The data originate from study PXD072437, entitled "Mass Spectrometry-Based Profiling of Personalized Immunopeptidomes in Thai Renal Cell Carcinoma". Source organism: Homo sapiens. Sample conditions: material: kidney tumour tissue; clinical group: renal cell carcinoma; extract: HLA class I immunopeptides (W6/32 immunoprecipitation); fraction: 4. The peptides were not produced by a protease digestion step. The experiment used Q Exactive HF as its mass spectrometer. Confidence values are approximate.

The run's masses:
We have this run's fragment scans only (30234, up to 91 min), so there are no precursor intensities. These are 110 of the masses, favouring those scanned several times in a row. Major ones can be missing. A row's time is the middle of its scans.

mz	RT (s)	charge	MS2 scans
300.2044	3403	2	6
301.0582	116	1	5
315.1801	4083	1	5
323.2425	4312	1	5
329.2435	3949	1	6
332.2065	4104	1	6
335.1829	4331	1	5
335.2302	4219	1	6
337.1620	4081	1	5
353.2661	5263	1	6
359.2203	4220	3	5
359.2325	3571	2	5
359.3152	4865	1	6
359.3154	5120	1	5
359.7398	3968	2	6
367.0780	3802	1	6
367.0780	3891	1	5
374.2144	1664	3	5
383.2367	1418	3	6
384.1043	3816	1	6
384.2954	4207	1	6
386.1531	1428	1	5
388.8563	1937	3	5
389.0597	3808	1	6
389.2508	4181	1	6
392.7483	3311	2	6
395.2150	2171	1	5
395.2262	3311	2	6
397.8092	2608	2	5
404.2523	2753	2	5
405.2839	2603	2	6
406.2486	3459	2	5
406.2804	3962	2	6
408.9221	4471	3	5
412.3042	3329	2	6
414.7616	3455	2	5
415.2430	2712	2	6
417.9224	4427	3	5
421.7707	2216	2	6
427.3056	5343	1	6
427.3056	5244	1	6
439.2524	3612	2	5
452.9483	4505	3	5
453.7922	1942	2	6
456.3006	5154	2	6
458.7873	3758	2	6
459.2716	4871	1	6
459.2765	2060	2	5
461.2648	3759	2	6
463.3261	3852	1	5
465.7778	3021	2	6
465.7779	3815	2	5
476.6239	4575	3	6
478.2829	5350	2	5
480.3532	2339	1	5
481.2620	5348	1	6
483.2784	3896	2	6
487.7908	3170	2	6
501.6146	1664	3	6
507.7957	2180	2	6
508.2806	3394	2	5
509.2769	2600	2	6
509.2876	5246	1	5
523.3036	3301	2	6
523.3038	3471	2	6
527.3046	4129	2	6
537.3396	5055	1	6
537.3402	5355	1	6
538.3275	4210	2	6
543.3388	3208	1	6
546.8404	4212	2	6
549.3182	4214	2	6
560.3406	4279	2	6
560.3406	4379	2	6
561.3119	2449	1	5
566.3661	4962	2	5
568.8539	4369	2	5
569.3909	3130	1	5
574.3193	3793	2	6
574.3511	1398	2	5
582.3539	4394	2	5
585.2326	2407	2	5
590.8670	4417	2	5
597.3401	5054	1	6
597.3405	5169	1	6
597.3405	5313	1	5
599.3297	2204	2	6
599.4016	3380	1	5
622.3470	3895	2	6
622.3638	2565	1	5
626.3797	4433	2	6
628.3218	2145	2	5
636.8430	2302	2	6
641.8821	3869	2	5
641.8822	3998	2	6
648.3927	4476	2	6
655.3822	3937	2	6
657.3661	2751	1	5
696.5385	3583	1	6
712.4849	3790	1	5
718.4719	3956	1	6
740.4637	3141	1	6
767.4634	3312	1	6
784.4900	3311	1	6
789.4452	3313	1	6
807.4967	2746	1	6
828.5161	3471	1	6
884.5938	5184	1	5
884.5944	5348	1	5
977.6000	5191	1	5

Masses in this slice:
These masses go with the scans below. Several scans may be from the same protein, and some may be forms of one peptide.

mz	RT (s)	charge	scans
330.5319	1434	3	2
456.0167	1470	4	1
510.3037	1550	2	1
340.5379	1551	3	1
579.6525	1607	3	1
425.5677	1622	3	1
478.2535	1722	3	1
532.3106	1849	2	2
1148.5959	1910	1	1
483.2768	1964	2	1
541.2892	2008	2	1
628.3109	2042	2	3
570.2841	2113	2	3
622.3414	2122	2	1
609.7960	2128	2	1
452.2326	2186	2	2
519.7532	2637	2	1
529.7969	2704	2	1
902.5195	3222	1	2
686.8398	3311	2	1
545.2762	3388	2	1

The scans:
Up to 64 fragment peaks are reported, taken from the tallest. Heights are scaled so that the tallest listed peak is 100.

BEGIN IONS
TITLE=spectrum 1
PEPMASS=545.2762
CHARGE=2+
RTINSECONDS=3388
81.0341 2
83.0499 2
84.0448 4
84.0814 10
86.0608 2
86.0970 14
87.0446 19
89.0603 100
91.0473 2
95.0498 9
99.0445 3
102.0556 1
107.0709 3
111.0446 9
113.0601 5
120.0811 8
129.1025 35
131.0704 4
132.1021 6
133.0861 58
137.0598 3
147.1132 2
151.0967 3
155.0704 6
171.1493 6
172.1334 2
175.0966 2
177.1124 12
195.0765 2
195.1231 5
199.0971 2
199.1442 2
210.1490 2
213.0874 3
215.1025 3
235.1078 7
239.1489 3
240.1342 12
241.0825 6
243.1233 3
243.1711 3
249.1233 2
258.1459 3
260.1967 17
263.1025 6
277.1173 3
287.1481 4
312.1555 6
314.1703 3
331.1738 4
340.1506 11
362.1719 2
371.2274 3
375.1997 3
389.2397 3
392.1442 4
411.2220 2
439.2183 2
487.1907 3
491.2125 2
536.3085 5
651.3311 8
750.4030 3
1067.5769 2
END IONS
Leading candidate: [Gln->pyro-Glu]-QEVVDFEKL
Probability: 99%
Peak assignments: 260.1967 (y2); 86.0970 (immonium L/I); 340.1506 (b3); 84.0814 (immonium K-NH3); 651.3311 (y5); 120.0811 (immonium F); 241.0825 (b2); 132.1021 (y1); 312.1555 (a3); 536.3085 (y4); 84.0448 (a1); 392.1442 (int DFE); 371.2274 (y3-H2O); 243.1711 (y2-NH3); 314.1703 (int VVD); 750.4030 (y6); 389.2397 (y3); 213.0874 (a2); 362.1719 (int VDF); 411.2220 (a4); 439.2183 (b4); 491.2125 (int VDFE); 102.0556 (immonium E)

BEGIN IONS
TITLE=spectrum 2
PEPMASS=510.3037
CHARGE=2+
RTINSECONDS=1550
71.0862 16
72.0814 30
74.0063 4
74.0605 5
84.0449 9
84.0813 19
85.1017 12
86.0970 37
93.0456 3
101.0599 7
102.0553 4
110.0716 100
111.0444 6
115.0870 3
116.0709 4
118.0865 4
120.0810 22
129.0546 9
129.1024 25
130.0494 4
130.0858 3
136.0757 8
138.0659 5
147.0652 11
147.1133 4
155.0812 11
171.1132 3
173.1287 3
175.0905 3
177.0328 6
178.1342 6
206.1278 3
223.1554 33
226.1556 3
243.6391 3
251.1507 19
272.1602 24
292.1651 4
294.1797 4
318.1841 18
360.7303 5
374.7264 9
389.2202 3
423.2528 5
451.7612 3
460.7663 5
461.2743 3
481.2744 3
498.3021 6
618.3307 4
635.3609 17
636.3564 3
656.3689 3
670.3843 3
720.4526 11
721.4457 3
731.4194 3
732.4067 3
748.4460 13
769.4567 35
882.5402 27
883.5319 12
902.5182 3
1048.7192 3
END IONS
Leading candidate: HLLRDLPGV
Probability: 99%
Peak assignments: 110.0716 (immonium H); 86.0970 (immonium L/I); 769.4567 (y7); 223.1554 (a2); 72.0814 (immonium V); 882.5402 (y8); 272.1602 (y3); 251.1507 (b2); 318.1841 (b5++); 635.3609 (b5); 748.4460 (b6); 720.4526 (a6); 155.0812 (int PG); 374.7264 (b6++); 498.3021 (int LLRD); 423.2528 (b7++); 618.3307 (b5-NH3); 118.0865 (y1); 451.7612 (b8++); 656.3689 (y6); 902.5182 (b8); 731.4194 (b6-NH3)

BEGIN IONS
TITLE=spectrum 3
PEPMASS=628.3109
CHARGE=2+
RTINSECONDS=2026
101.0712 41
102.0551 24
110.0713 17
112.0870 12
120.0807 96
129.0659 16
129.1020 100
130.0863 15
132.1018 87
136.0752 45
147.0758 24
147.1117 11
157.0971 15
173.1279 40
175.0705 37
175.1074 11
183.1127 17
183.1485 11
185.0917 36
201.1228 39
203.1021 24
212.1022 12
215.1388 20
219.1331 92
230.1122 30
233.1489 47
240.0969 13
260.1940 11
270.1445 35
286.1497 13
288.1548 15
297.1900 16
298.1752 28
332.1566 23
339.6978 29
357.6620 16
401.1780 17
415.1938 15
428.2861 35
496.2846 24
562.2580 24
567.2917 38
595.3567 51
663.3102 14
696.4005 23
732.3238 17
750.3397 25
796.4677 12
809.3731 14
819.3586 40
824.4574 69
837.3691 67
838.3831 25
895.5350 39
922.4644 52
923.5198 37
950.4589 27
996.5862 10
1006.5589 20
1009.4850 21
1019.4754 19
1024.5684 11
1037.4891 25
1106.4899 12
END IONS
Leading candidate: REEFTSSLSSL
Probability: 99%
Peak assignments: 120.0807 (immonium F); 219.1331 (y2); 132.1018 (y1); 837.3691 (b7); 922.4644 (a8); 819.3586 (b7-H2O); 201.1228 (y2-H2O); 950.4589 (b8); 1037.4891 (b9); 750.3397 (b6); 102.0551 (immonium E); 562.2580 (b4); 332.1566 (b5++); 1019.4754 (b9-H2O); 732.3238 (b6-H2O); 415.1938 (b3); 288.1548 (y3-H2O); 663.3102 (b5); 809.3731 (a7); 286.1497 (b2); 112.0870 (immonium R-NH3); 1106.4899 (b10-H2O)

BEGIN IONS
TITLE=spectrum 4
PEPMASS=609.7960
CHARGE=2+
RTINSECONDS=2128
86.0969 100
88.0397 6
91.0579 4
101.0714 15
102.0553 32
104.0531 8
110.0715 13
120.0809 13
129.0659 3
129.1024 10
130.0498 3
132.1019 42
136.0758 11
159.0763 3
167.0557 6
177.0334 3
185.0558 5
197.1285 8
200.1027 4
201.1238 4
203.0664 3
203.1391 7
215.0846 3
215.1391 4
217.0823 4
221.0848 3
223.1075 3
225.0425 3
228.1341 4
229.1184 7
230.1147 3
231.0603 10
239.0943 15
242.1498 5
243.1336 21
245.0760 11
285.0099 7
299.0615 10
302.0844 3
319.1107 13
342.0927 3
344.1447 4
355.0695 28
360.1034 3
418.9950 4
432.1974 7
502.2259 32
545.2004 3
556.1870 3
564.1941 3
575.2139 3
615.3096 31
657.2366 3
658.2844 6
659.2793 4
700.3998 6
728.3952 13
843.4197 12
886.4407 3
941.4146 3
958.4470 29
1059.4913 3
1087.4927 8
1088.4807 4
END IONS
Leading candidate: RETDILDDEL
Probability: 99%
Peak assignments: 86.0969 (immonium L/I); 132.1019 (y1); 102.0553 (immonium E); 502.2259 (b4); 615.3096 (b5); 958.4470 (b8); 243.1336 (y2-H2O); 728.3952 (b6); 843.4197 (b7); 245.0760 (int DE); 231.0603 (int DD); 1087.4927 (b9); 229.1184 (int DI); 88.0397 (immonium D); 700.3998 (a6); 217.0823 (int TD); 344.1447 (int LDD); 201.1238 (int DI-CO); 941.4146 (b8-NH3); 1059.4913 (a9); 360.1034 (int DDE); 203.0664 (int DD-CO); 342.0927 (int DDE-H2O)

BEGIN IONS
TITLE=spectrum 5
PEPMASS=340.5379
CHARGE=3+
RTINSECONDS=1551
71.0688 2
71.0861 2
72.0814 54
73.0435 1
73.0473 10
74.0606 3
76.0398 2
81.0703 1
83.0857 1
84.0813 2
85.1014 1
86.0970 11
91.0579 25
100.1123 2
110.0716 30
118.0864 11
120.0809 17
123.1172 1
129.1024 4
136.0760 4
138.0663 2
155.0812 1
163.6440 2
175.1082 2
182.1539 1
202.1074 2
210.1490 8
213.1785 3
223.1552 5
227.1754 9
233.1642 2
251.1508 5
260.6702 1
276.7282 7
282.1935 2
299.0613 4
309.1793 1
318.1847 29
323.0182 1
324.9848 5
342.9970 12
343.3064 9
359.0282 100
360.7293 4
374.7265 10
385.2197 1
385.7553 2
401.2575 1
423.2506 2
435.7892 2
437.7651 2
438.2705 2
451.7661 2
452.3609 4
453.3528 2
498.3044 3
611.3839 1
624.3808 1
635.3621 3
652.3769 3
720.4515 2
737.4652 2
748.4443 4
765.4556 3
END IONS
Same neutral mass as scan 2, at another charge and at about the same time. Recurring here: that scan's b2, b5, b5++, b6, b6++, b7++, b8++ and y1.
Leading candidate: HLLRDLPGV
Probability: 99%
Peak assignments: 72.0814 (immonium V); 110.0716 (immonium H); 318.1847 (b5++); 86.0970 (immonium L/I); 118.0864 (y1); 374.7265 (b6++); 223.1552 (a2); 251.1508 (b2); 748.4443 (b6); 635.3621 (b5); 498.3044 (int LLRD); 720.4515 (a6); 423.2506 (b7++); 175.1082 (y2); 451.7661 (b8++); 260.6702 (b4++); 385.2197 (int LRD); 309.1793 (b5-H2O++)

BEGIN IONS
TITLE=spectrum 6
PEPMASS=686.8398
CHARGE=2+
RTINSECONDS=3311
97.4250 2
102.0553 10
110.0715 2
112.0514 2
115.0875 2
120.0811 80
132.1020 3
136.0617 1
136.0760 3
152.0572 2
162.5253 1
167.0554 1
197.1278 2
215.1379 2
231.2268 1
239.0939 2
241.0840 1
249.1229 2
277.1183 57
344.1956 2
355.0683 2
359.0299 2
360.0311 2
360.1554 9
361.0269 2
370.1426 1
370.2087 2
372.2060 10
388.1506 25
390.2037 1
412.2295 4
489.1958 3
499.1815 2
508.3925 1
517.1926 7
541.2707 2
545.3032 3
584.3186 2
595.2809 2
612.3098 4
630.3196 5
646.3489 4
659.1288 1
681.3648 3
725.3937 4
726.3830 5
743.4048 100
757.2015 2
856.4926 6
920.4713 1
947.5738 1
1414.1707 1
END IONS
Leading candidate: [Gln->pyro-Glu]-QEFEIPTGREAL
Probability: 99%
Peak assignments: 743.4048 (y7); 120.0811 (immonium F); 277.1183 (int EF); 388.1506 (b3); 372.2060 (y7++); 102.0553 (immonium E); 360.1554 (a3); 517.1926 (b4); 856.4926 (y8); 726.3830 (y7-NH3); 646.3489 (y6); 725.3937 (y7-H2O); 612.3098 (int PTGREA); 412.2295 (int PTGR); 489.1958 (a4); 545.3032 (y5); 132.1020 (y1); 541.2707 (int PTGRE); 249.1229 (int EF-CO); 499.1815 (b4-H2O); 370.1426 (b3-H2O); 390.2037 (int FEI); 241.0840 (b2)

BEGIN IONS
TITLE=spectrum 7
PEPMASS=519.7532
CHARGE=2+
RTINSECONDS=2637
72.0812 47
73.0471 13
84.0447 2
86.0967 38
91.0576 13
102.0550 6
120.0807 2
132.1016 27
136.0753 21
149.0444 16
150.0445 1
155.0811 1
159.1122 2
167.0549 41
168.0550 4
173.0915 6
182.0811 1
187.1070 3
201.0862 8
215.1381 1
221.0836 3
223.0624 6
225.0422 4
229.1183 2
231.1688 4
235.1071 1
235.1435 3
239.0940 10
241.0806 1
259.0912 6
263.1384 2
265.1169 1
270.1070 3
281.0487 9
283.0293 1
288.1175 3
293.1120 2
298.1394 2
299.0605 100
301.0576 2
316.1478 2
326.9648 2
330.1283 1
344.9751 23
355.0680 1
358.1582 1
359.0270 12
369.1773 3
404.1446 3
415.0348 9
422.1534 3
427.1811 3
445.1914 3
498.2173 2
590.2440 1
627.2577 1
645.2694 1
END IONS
Leading candidate: AESVEEYVL
Probability: 98%
Peak assignments: 72.0812 (immonium V); 86.0967 (immonium L/I); 132.1016 (y1); 136.0753 (immonium Y); 201.0862 (b2); 173.0915 (a2); 102.0550 (immonium E); 231.1688 (y2); 270.1070 (b3-H2O); 445.1914 (int ESVE); 288.1175 (b3); 422.1534 (int EEY); 369.1773 (b4-H2O); 404.1446 (int EEY-H2O); 298.1394 (int ESV-H2O); 316.1478 (int ESV); 498.2173 (b5-H2O); 84.0447 (immonium E-H2O); 627.2577 (b6-H2O); 358.1582 (int VEE); 645.2694 (b6)

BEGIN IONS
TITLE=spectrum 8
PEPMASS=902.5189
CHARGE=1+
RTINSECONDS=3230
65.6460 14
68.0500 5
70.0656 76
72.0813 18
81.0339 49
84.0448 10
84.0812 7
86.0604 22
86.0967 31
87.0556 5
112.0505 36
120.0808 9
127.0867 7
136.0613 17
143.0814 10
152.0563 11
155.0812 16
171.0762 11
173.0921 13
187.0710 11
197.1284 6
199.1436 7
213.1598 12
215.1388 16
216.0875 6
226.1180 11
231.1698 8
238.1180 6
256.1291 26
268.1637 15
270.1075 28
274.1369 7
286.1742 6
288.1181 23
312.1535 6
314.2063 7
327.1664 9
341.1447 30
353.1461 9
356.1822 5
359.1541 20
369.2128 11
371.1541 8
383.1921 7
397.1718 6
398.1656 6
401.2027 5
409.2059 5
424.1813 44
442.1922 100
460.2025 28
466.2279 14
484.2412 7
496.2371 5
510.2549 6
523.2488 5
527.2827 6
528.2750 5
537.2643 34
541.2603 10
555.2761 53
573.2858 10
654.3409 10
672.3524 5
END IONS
Leading candidate: DATATIVVI
Probability: 99%
Peak assignments: 442.1922 (b5-H2O); 555.2761 (b6-H2O); 86.0967 (immonium L/I); 341.1447 (b4-H2O); 460.2025 (b5); 256.1291 (int TAT-H2O); 288.1181 (b3); 359.1541 (b4); 72.0813 (immonium V); 268.1637 (int ATI-H2O); 213.1598 (y2-H2O); 187.0710 (b2); 654.3409 (b7-H2O); 573.2858 (b6); 231.1698 (y2); 274.1369 (int TAT); 314.2063 (int TIV); 286.1742 (int ATI); 672.3524 (b7)

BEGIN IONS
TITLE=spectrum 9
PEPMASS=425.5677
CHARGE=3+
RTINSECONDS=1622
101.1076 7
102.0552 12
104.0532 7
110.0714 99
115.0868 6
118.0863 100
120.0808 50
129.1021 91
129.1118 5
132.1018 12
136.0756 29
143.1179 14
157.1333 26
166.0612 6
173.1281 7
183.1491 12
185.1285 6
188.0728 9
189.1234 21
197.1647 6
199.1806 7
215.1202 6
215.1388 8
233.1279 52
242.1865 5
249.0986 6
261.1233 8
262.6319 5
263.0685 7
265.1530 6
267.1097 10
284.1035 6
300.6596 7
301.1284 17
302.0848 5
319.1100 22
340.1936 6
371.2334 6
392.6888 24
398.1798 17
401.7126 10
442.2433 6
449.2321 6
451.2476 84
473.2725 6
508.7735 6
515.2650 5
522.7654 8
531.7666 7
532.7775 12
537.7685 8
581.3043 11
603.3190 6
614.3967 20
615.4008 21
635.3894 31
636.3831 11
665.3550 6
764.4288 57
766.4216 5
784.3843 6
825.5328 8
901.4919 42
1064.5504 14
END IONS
Leading candidate: LPYHETRIFV
Probability: 99%
Peak assignments: 118.0863 (y1); 110.0714 (immonium H); 451.2476 (y7++); 764.4288 (y6); 233.1279 (int PY-CO); 120.0808 (immonium F); 901.4919 (y7); 635.3894 (y5); 136.0756 (immonium Y); 301.1284 (int YH); 398.1798 (int PYH); 1064.5504 (y8); 532.7775 (y8++); 183.1491 (a2); 102.0552 (immonium E); 581.3043 (y9++); 267.1097 (int HE); 261.1233 (int PY); 265.1530 (y2); 249.0986 (int HE-H2O); 449.2321 (b7++); 442.2433 (y7-H2O++); 129.1118 (immonium R)

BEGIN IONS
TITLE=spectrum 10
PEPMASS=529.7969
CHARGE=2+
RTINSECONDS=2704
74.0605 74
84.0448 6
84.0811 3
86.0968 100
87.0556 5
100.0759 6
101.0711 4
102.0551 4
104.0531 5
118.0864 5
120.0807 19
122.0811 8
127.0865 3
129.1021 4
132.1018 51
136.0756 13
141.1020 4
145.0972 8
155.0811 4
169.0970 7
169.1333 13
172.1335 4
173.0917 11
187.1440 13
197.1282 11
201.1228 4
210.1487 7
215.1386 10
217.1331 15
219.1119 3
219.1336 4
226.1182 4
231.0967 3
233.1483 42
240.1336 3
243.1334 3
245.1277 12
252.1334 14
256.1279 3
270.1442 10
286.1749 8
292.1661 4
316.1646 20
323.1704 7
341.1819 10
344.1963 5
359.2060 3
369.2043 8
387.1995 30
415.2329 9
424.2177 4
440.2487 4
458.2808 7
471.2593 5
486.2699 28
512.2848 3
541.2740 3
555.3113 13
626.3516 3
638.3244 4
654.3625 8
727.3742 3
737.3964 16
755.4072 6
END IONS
Leading candidate: VPFAAPATATI
Probability: 99%
Peak assignments: 86.0968 (immonium L/I); 74.0605 (immonium T); 132.1018 (y1); 233.1483 (y2); 387.1995 (int PFAA); 486.2699 (b5); 316.1646 (int PFA); 120.0807 (immonium F); 737.3964 (b8-H2O); 217.1331 (int PF-CO); 252.1334 (int PAT-H2O); 169.1333 (a2); 555.3113 (y6-H2O); 245.1277 (int PF); 173.0917 (int AT); 197.1282 (b2); 270.1442 (int PAT); 341.1819 (int APAT); 215.1386 (y2-H2O); 415.2329 (b4); 145.0972 (int AT-CO); 654.3625 (b7); 286.1749 (y3-H2O); 169.0970 (int AP); 755.4072 (b8); 344.1963 (b3); 155.0811 (int AT-H2O); 141.1020 (int AP-CO); 219.1119 (int FA); 240.1336 (int AAP); 626.3516 (y7-H2O)

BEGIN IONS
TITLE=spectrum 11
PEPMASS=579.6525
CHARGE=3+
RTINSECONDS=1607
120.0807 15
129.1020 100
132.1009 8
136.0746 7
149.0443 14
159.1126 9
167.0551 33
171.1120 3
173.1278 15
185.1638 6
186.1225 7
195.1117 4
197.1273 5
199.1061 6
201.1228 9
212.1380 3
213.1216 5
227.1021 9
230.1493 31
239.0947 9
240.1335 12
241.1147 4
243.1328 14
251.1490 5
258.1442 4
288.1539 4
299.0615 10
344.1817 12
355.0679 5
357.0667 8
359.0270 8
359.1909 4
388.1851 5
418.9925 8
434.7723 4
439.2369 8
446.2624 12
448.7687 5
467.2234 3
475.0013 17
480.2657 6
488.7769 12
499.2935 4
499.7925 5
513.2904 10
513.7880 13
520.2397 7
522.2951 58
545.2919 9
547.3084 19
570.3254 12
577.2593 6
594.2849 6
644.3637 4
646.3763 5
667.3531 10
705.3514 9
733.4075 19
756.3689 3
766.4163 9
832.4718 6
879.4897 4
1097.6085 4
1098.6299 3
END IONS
Leading candidate: KEFDGKSLVSVTKEGL
Probability: 99%
Peak assignments: 230.1493 (a2); 547.3084 (y5); 733.4075 (y7); 120.0807 (immonium F); 446.2624 (y4); 240.1335 (b2-H2O); 705.3514 (b6); 132.1009 (y1); 520.2397 (b4); 832.4718 (y8); 577.2593 (b5); 388.1851 (b3-NH3); 646.3763 (y6); 359.1909 (int TKE); 288.1539 (int SVT); 258.1442 (b2); 241.1147 (b2-NH3); 171.1120 (y2-H2O)

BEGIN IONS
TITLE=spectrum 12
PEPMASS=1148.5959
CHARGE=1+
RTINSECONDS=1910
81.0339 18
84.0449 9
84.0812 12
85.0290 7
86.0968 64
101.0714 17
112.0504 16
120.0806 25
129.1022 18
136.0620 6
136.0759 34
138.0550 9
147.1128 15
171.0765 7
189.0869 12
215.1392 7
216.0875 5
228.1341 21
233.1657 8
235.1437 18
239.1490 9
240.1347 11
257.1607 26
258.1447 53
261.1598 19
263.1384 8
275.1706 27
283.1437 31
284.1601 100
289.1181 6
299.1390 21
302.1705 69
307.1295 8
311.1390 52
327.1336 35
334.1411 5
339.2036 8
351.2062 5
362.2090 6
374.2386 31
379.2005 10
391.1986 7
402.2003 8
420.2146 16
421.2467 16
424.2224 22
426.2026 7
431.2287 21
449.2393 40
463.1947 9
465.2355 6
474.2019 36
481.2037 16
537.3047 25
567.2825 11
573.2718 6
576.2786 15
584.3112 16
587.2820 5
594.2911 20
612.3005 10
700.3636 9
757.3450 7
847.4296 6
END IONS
Leading candidate: STIFYYVQK
Probability: 99%
Peak assignments: 302.1705 (b3); 86.0968 (immonium L/I); 449.2393 (b4); 474.2019 (int FYY); 136.0759 (immonium Y); 374.2386 (y3); 275.1706 (y2); 257.1607 (y2-H2O); 120.0806 (immonium F); 537.3047 (y4); 424.2224 (int IFY); 431.2287 (b4-H2O); 594.2911 (b5-H2O); 129.1022 (y1-H2O); 101.0714 (immonium Q); 421.2467 (a4); 147.1128 (y1); 84.0812 (immonium K-NH3); 189.0869 (b2); 612.3005 (b5); 700.3636 (y5); 84.0449 (immonium Q-NH3); 391.1986 (int YVQ); 757.3450 (b6-H2O); 426.2026 (int YYV); 847.4296 (y6); 362.2090 (int TIF); 573.2718 (int FYYV); 587.2820 (int IFYY)

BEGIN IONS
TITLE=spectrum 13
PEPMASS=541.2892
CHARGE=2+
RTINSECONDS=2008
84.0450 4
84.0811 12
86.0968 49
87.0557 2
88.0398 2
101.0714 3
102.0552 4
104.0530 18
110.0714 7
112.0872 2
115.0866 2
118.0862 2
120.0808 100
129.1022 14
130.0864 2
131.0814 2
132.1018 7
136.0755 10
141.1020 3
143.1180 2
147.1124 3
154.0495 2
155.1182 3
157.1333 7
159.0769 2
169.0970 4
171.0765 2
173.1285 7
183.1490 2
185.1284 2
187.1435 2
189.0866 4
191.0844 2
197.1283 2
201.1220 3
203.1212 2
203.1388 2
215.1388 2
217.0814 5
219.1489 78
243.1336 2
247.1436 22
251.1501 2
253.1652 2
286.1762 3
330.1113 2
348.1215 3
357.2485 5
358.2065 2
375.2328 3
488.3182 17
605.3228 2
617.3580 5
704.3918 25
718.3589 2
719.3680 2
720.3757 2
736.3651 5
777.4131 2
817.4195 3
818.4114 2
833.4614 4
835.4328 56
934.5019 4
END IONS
Leading candidate: FVMSEIRTV
Probability: 99%
Peak assignments: 120.0808 (immonium F); 219.1489 (a2); 835.4328 (y7); 86.0968 (immonium L/I); 704.3918 (y6); 247.1436 (b2); 104.0530 (immonium M); 488.3182 (y4); 217.0814 (int SE); 617.3580 (y5); 102.0552 (immonium E); 189.0866 (int SE-CO); 84.0450 (immonium E-H2O); 934.5019 (y8); 817.4195 (y7-H2O); 348.1215 (int MSE); 375.2328 (y3); 201.1220 (y2-H2O); 118.0862 (y1); 818.4114 (y7-NH3); 243.1336 (int EI); 330.1113 (int MSE-H2O); 215.1388 (int EI-CO); 112.0872 (immonium R-NH3); 358.2065 (y3-NH3)

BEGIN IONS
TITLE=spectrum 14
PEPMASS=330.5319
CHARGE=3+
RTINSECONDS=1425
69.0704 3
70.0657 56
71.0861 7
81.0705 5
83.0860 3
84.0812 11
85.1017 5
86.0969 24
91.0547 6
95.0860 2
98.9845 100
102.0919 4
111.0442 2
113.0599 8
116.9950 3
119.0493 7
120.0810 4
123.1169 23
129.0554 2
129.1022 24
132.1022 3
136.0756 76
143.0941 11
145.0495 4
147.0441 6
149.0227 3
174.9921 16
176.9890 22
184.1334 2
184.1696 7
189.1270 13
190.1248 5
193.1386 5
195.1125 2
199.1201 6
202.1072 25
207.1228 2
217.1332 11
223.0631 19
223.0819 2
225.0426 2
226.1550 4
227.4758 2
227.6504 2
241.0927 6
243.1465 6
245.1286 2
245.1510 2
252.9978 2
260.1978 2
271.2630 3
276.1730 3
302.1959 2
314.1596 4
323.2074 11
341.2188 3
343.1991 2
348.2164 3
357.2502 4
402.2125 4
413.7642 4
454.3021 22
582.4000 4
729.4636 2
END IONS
Leading candidate: YPFKPPKI
Probability: 99%
Peak assignments: 136.0756 (immonium Y); 70.0657 (immonium P); 86.0969 (immonium L/I); 454.3021 (y4); 323.2074 (int KPP); 84.0812 (immonium K-NH3); 357.2502 (y3); 120.0810 (immonium F); 413.7642 (y7++); 582.4000 (y5); 132.1022 (y1); 260.1978 (y2); 729.4636 (y6)

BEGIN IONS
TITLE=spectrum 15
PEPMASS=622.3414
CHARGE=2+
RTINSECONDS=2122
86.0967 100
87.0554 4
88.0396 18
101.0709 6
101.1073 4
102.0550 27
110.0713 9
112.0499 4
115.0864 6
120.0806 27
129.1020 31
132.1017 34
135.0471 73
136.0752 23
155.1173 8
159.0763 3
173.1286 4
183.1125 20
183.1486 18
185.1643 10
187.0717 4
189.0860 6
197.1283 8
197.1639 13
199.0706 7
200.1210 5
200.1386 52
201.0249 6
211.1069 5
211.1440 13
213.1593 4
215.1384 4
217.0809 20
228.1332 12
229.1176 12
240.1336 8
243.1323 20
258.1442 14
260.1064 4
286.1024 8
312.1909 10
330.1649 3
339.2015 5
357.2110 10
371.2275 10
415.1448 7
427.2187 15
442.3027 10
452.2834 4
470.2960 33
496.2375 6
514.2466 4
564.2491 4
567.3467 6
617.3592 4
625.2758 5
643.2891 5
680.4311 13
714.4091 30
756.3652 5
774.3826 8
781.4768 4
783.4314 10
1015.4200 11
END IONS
Leading candidate: KEVIPITDSEL
Probability: 99%
Peak assignments: 86.0967 (immonium L/I); 132.1017 (y1); 470.2960 (b4); 102.0550 (immonium E); 243.1323 (y2-H2O); 88.0396 (immonium D); 427.2187 (int PITD); 258.1442 (b2); 680.4311 (b6); 442.3027 (a4); 312.1909 (int PIT); 357.2110 (b3); 774.3826 (y7); 240.1336 (b2-H2O); 567.3467 (b5); 643.2891 (int PITDSE); 339.2015 (b3-H2O); 756.3652 (y7-H2O); 452.2834 (b4-H2O); 514.2466 (int PITDS); 781.4768 (b7); 101.1073 (a1); 564.2491 (y5); 330.1649 (y3-H2O)

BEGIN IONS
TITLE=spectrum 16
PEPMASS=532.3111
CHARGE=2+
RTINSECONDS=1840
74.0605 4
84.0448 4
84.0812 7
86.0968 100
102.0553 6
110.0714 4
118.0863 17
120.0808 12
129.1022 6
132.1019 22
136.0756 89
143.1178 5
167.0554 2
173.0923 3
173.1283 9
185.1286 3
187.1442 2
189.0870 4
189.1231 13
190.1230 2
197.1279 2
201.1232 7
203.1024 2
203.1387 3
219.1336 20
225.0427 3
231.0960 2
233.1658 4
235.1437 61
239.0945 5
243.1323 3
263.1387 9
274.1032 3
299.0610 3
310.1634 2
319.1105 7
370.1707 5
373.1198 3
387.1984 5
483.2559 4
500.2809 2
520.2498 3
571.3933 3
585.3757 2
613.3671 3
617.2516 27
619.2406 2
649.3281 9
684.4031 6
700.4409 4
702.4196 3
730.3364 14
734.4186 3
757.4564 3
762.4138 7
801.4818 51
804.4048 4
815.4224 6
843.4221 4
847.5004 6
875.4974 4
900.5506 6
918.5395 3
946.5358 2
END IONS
Leading candidate: YVTERIIAV
Probability: 99%
Peak assignments: 86.0968 (immonium L/I); 136.0756 (immonium Y); 235.1437 (a2); 801.4818 (y7); 118.0863 (y1); 189.1231 (y2); 263.1387 (b2); 173.1283 (int VT-CO); 649.3281 (b5); 762.4138 (b6); 201.1232 (int VT); 900.5506 (y8); 102.0553 (immonium E); 847.5004 (a7); 387.1984 (int TER); 84.0448 (immonium E-H2O); 875.4974 (b7); 74.0605 (immonium T); 700.4409 (y6); 734.4186 (a6); 571.3933 (y5); 918.5395 (a8); 185.1286 (int IA); 500.2809 (int TERI); 946.5358 (b8); 231.0960 (int TE); 203.1024 (int TE-CO)

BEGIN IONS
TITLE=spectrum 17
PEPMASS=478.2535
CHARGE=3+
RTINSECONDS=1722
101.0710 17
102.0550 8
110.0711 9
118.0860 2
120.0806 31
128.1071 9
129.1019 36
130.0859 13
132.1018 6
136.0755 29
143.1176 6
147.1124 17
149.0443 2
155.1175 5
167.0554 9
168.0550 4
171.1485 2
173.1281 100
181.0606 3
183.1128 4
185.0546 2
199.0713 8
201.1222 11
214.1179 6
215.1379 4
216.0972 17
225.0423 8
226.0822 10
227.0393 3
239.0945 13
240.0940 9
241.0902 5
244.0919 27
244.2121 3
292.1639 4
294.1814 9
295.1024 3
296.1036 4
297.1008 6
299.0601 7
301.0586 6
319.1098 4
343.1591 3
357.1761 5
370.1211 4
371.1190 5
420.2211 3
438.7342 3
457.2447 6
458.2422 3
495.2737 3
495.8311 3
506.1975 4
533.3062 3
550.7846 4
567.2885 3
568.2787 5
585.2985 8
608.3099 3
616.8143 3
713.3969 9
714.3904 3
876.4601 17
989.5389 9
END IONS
Leading candidate: TVNEIYKQYFK
Probability: 99%
Peak assignments: 173.1281 (a2); 129.1019 (y1-H2O); 120.0806 (immonium F); 136.0755 (immonium Y); 244.0919 (int NE); 147.1124 (y1); 876.4601 (y6); 101.0710 (immonium Q); 216.0972 (int NE-CO); 130.0859 (y1-NH3); 201.1222 (b2); 226.0822 (int NE-H2O); 294.1814 (y2); 713.3969 (y5); 989.5389 (y7); 585.2985 (y4); 102.0550 (immonium E); 457.2447 (y3); 214.1179 (int VN); 568.2787 (y4-NH3); 357.1761 (int NEI); 292.1639 (int YK); 550.7846 (y8-H2O++); 183.1128 (b2-H2O); 438.7342 (y6++); 495.2737 (y7++); 616.8143 (y9++); 420.2211 (int YKQ); 343.1591 (int VNE); 567.2885 (y4-H2O); 533.3062 (int IYKQ); 608.3099 (y9-NH3++)

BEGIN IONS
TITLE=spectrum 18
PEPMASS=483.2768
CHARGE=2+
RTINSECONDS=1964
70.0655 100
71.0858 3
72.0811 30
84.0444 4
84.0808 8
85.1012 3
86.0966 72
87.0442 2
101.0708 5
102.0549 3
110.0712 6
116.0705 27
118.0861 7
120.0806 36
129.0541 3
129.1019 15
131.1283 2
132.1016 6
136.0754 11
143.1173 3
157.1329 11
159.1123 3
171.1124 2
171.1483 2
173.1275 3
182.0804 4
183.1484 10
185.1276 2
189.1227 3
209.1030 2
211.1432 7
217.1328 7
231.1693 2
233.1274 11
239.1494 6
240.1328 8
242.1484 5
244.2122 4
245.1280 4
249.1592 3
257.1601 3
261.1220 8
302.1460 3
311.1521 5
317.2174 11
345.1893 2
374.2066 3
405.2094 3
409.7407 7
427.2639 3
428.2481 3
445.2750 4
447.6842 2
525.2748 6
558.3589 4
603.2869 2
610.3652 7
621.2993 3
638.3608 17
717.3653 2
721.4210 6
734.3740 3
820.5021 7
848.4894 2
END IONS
Leading candidate: FPYIQKGL
Probability: 99%
Peak assignments: 70.0655 (immonium P); 86.0966 (immonium L/I); 120.0806 (immonium F); 233.1274 (int PY-CO); 136.0754 (immonium Y); 317.2174 (y3); 261.1220 (int PY); 84.0808 (immonium K-NH3); 409.7407 (y7++); 217.1328 (a2); 132.1016 (y1); 721.4210 (y6); 242.1484 (int IQ); 101.0708 (immonium Q); 245.1280 (b2); 558.3589 (y5); 445.2750 (y4); 84.0444 (immonium Q-NH3); 257.1601 (int QK); 189.1227 (y2); 427.2639 (y4-H2O); 428.2481 (y4-NH3); 374.2066 (int PYI); 405.2094 (int YIQ); 171.1124 (y2-H2O)

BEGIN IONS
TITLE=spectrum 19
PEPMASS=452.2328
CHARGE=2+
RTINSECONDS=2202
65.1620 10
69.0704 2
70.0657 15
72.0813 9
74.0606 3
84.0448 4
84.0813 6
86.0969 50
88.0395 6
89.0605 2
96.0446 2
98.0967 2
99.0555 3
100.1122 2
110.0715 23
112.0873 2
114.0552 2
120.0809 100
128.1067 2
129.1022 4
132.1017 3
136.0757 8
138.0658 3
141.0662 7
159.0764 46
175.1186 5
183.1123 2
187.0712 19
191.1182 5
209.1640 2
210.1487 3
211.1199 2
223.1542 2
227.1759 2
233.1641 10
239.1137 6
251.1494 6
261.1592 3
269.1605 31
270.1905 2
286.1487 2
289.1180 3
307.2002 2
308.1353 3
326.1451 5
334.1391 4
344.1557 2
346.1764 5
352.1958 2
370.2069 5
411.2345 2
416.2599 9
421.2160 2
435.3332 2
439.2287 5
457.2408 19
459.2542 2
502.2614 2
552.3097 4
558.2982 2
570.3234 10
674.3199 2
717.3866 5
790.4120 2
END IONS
Leading candidate: DAFLSTHL
Probability: 99%
Peak assignments: 120.0809 (immonium F); 86.0969 (immonium L/I); 159.0764 (a2); 269.1605 (y2); 110.0715 (immonium H); 187.0712 (b2); 457.2408 (y4); 233.1641 (int FL-CO); 570.3234 (y5); 88.0395 (a1); 239.1137 (int TH); 251.1494 (y2-H2O); 326.1451 (int STH); 717.3866 (y6); 370.2069 (y3); 439.2287 (y4-H2O); 552.3097 (y5-H2O); 334.1391 (b3); 74.0606 (immonium T); 132.1017 (y1); 308.1353 (int STH-H2O); 261.1592 (int FL); 352.1958 (y3-H2O); 211.1199 (int TH-CO)

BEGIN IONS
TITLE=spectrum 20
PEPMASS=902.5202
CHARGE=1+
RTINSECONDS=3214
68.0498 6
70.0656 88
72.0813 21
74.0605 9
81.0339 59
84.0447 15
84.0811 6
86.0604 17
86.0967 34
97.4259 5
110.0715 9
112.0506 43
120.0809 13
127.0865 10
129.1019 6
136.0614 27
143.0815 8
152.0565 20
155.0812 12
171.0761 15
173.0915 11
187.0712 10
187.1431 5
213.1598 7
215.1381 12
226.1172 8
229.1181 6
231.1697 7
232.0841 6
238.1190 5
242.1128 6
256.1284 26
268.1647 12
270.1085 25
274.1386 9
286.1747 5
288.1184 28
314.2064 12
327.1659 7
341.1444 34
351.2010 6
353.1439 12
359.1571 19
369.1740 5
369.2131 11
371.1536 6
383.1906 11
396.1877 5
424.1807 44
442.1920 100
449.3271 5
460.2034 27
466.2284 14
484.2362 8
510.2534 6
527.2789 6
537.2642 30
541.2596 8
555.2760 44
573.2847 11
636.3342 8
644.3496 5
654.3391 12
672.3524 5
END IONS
The same precursor as scan 8 and at about the same time. Shared peaks include that scan's b2, b3, b4, b5, b6, b7 and y2.
Leading candidate: DATATIVVI
Probability: 99%
Peak assignments: 442.1920 (b5-H2O); 555.2760 (b6-H2O); 341.1444 (b4-H2O); 86.0967 (immonium L/I); 288.1184 (b3); 460.2034 (b5); 256.1284 (int TAT-H2O); 72.0813 (immonium V); 359.1571 (b4); 654.3391 (b7-H2O); 314.2064 (int TIV); 268.1647 (int ATI-H2O); 573.2847 (b6); 187.0712 (b2); 74.0605 (immonium T); 274.1386 (int TAT); 231.1697 (y2); 213.1598 (y2-H2O); 286.1747 (int ATI); 672.3524 (b7)

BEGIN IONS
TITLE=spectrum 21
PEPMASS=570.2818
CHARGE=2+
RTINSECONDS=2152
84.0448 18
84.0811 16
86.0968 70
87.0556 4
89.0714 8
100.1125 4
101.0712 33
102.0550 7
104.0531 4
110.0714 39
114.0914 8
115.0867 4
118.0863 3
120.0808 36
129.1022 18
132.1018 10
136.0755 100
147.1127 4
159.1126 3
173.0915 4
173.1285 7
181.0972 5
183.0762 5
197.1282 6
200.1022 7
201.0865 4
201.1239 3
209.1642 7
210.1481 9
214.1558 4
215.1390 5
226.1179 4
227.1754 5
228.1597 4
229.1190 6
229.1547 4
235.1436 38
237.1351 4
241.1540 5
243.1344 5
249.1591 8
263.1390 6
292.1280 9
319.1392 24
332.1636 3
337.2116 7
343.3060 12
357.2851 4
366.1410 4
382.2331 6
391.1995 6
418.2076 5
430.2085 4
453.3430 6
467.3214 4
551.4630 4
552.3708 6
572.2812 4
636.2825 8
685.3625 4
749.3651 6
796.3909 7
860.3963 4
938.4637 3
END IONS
Leading candidate: VYQIAM[Oxidation]VHY
Probability: 95%
Peak assignments: 136.0755 (immonium Y); 86.0968 (immonium L/I); 110.0714 (immonium H); 235.1436 (a2); 101.0712 (immonium Q); 319.1392 (y2); 84.0448 (immonium Q-NH3); 292.1280 (int YQ); 636.2825 (y5); 391.1995 (b3); 263.1390 (b2); 749.3651 (y6); 418.2076 (y3); 685.3625 (y6-CH4SO); 860.3963 (y7-NH3); 237.1351 (int VH); 572.2812 (y5-CH4SO); 104.0531 (immonium M); 332.1636 (int IAM[Oxidation])

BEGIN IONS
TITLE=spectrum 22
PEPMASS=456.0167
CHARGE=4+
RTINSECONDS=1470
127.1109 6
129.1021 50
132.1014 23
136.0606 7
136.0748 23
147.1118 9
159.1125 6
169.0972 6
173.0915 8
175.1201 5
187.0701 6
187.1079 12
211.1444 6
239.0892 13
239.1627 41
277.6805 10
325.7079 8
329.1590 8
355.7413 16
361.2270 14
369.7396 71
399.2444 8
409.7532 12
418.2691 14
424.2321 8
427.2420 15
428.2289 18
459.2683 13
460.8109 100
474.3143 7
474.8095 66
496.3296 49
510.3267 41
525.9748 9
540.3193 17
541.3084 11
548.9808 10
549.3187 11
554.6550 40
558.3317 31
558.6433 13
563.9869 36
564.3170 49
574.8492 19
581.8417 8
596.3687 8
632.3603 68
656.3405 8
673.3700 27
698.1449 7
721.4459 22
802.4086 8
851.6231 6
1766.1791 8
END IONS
Leading candidate: LRQRLAPLAEDVRGNL
Probability: 99%
Peak assignments: 369.7396 (b6++); 632.3603 (b11++); 474.8095 (b8++); 564.3170 (b15+++ M+1); 510.3267 (b9++); 563.9869 (b15+++); 558.3317 (y5); 673.3700 (y6); 132.1014 (y1); 721.4459 (b6-NH3); 574.8492 (b10++); 428.2289 (int DVRG); 427.2420 (int VRGN); 361.2270 (b6-NH3++); 418.2691 (b7++); 459.2683 (y4); 409.7532 (b7-NH3++); 541.3084 (y5-NH3); 277.6805 (b4++); 525.9748 (b14+++); 325.7079 (b5-NH3++); 802.4086 (y7); 656.3405 (y6-NH3); 211.1444 (int PL); 169.0972 (int AP)

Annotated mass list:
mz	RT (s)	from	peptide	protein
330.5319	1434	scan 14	YPFKPPKI	UBE2L3 (or a close relative)
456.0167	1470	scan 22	LRQRLAPLAEDVRGNL	APOA4
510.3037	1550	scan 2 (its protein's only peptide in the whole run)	HLLRDLPGV	IGHMBP2 (rests on one peptide)
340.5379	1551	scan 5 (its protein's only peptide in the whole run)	HLLRDLPGV	IGHMBP2 (rests on one peptide)
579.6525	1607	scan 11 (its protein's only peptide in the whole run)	KEFDGKSLVSVTKEGL	HSP90AB1 (or a close relative) (rests on one peptide)
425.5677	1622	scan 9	LPYHETRIFV	HEATR1
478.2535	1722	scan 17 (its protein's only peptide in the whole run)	TVNEIYKQYFK	RIDA (rests on one peptide)
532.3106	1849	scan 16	YVTERIIAV	TNS1
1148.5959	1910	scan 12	STIFYYVQK	HECTD1
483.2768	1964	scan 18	FPYIQKGL	HEATR1
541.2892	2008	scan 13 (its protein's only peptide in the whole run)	FVMSEIRTV	ZNF618 (rests on one peptide)
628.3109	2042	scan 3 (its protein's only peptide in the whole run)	REEFTSSLSSL	SKI (rests on one peptide)
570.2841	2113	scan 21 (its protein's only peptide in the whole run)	VYQIAM[Oxidation]VHY	IMPDH1 (rests on one peptide)
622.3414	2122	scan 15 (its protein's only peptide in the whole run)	KEVIPITDSEL	PPP4R3B (rests on one peptide)
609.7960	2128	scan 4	RETDILDDEL	TNS1
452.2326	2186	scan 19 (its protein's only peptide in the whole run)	DAFLSTHL	C3AR1 (rests on one peptide)
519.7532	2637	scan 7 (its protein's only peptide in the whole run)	AESVEEYVL	INTS1 (rests on one peptide)
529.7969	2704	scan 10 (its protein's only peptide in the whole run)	VPFAAPATATI	RBM47 (rests on one peptide)
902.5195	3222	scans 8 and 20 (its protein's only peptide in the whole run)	DATATIVVI	SMARCA1 (rests on one peptide)
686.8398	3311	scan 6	[Gln->pyro-Glu]-QEFEIPTGREAL	ABI3
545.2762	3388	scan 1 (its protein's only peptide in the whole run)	[Gln->pyro-Glu]-QEVVDFEKL	HTATIP2 (rests on one peptide)

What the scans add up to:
- Scans 4 and 16: 2 peptides of Tensin-1 (TNS1, Q9HBL0). These scans cover residues 142-150 and 621-630 of its 1839 residues.
- Scans 9 and 18: 2 peptides of HEAT repeat-containing protein 1 (HEATR1, Q9H583). These scans cover residues 136-145 and 243-250 of its 2144 residues.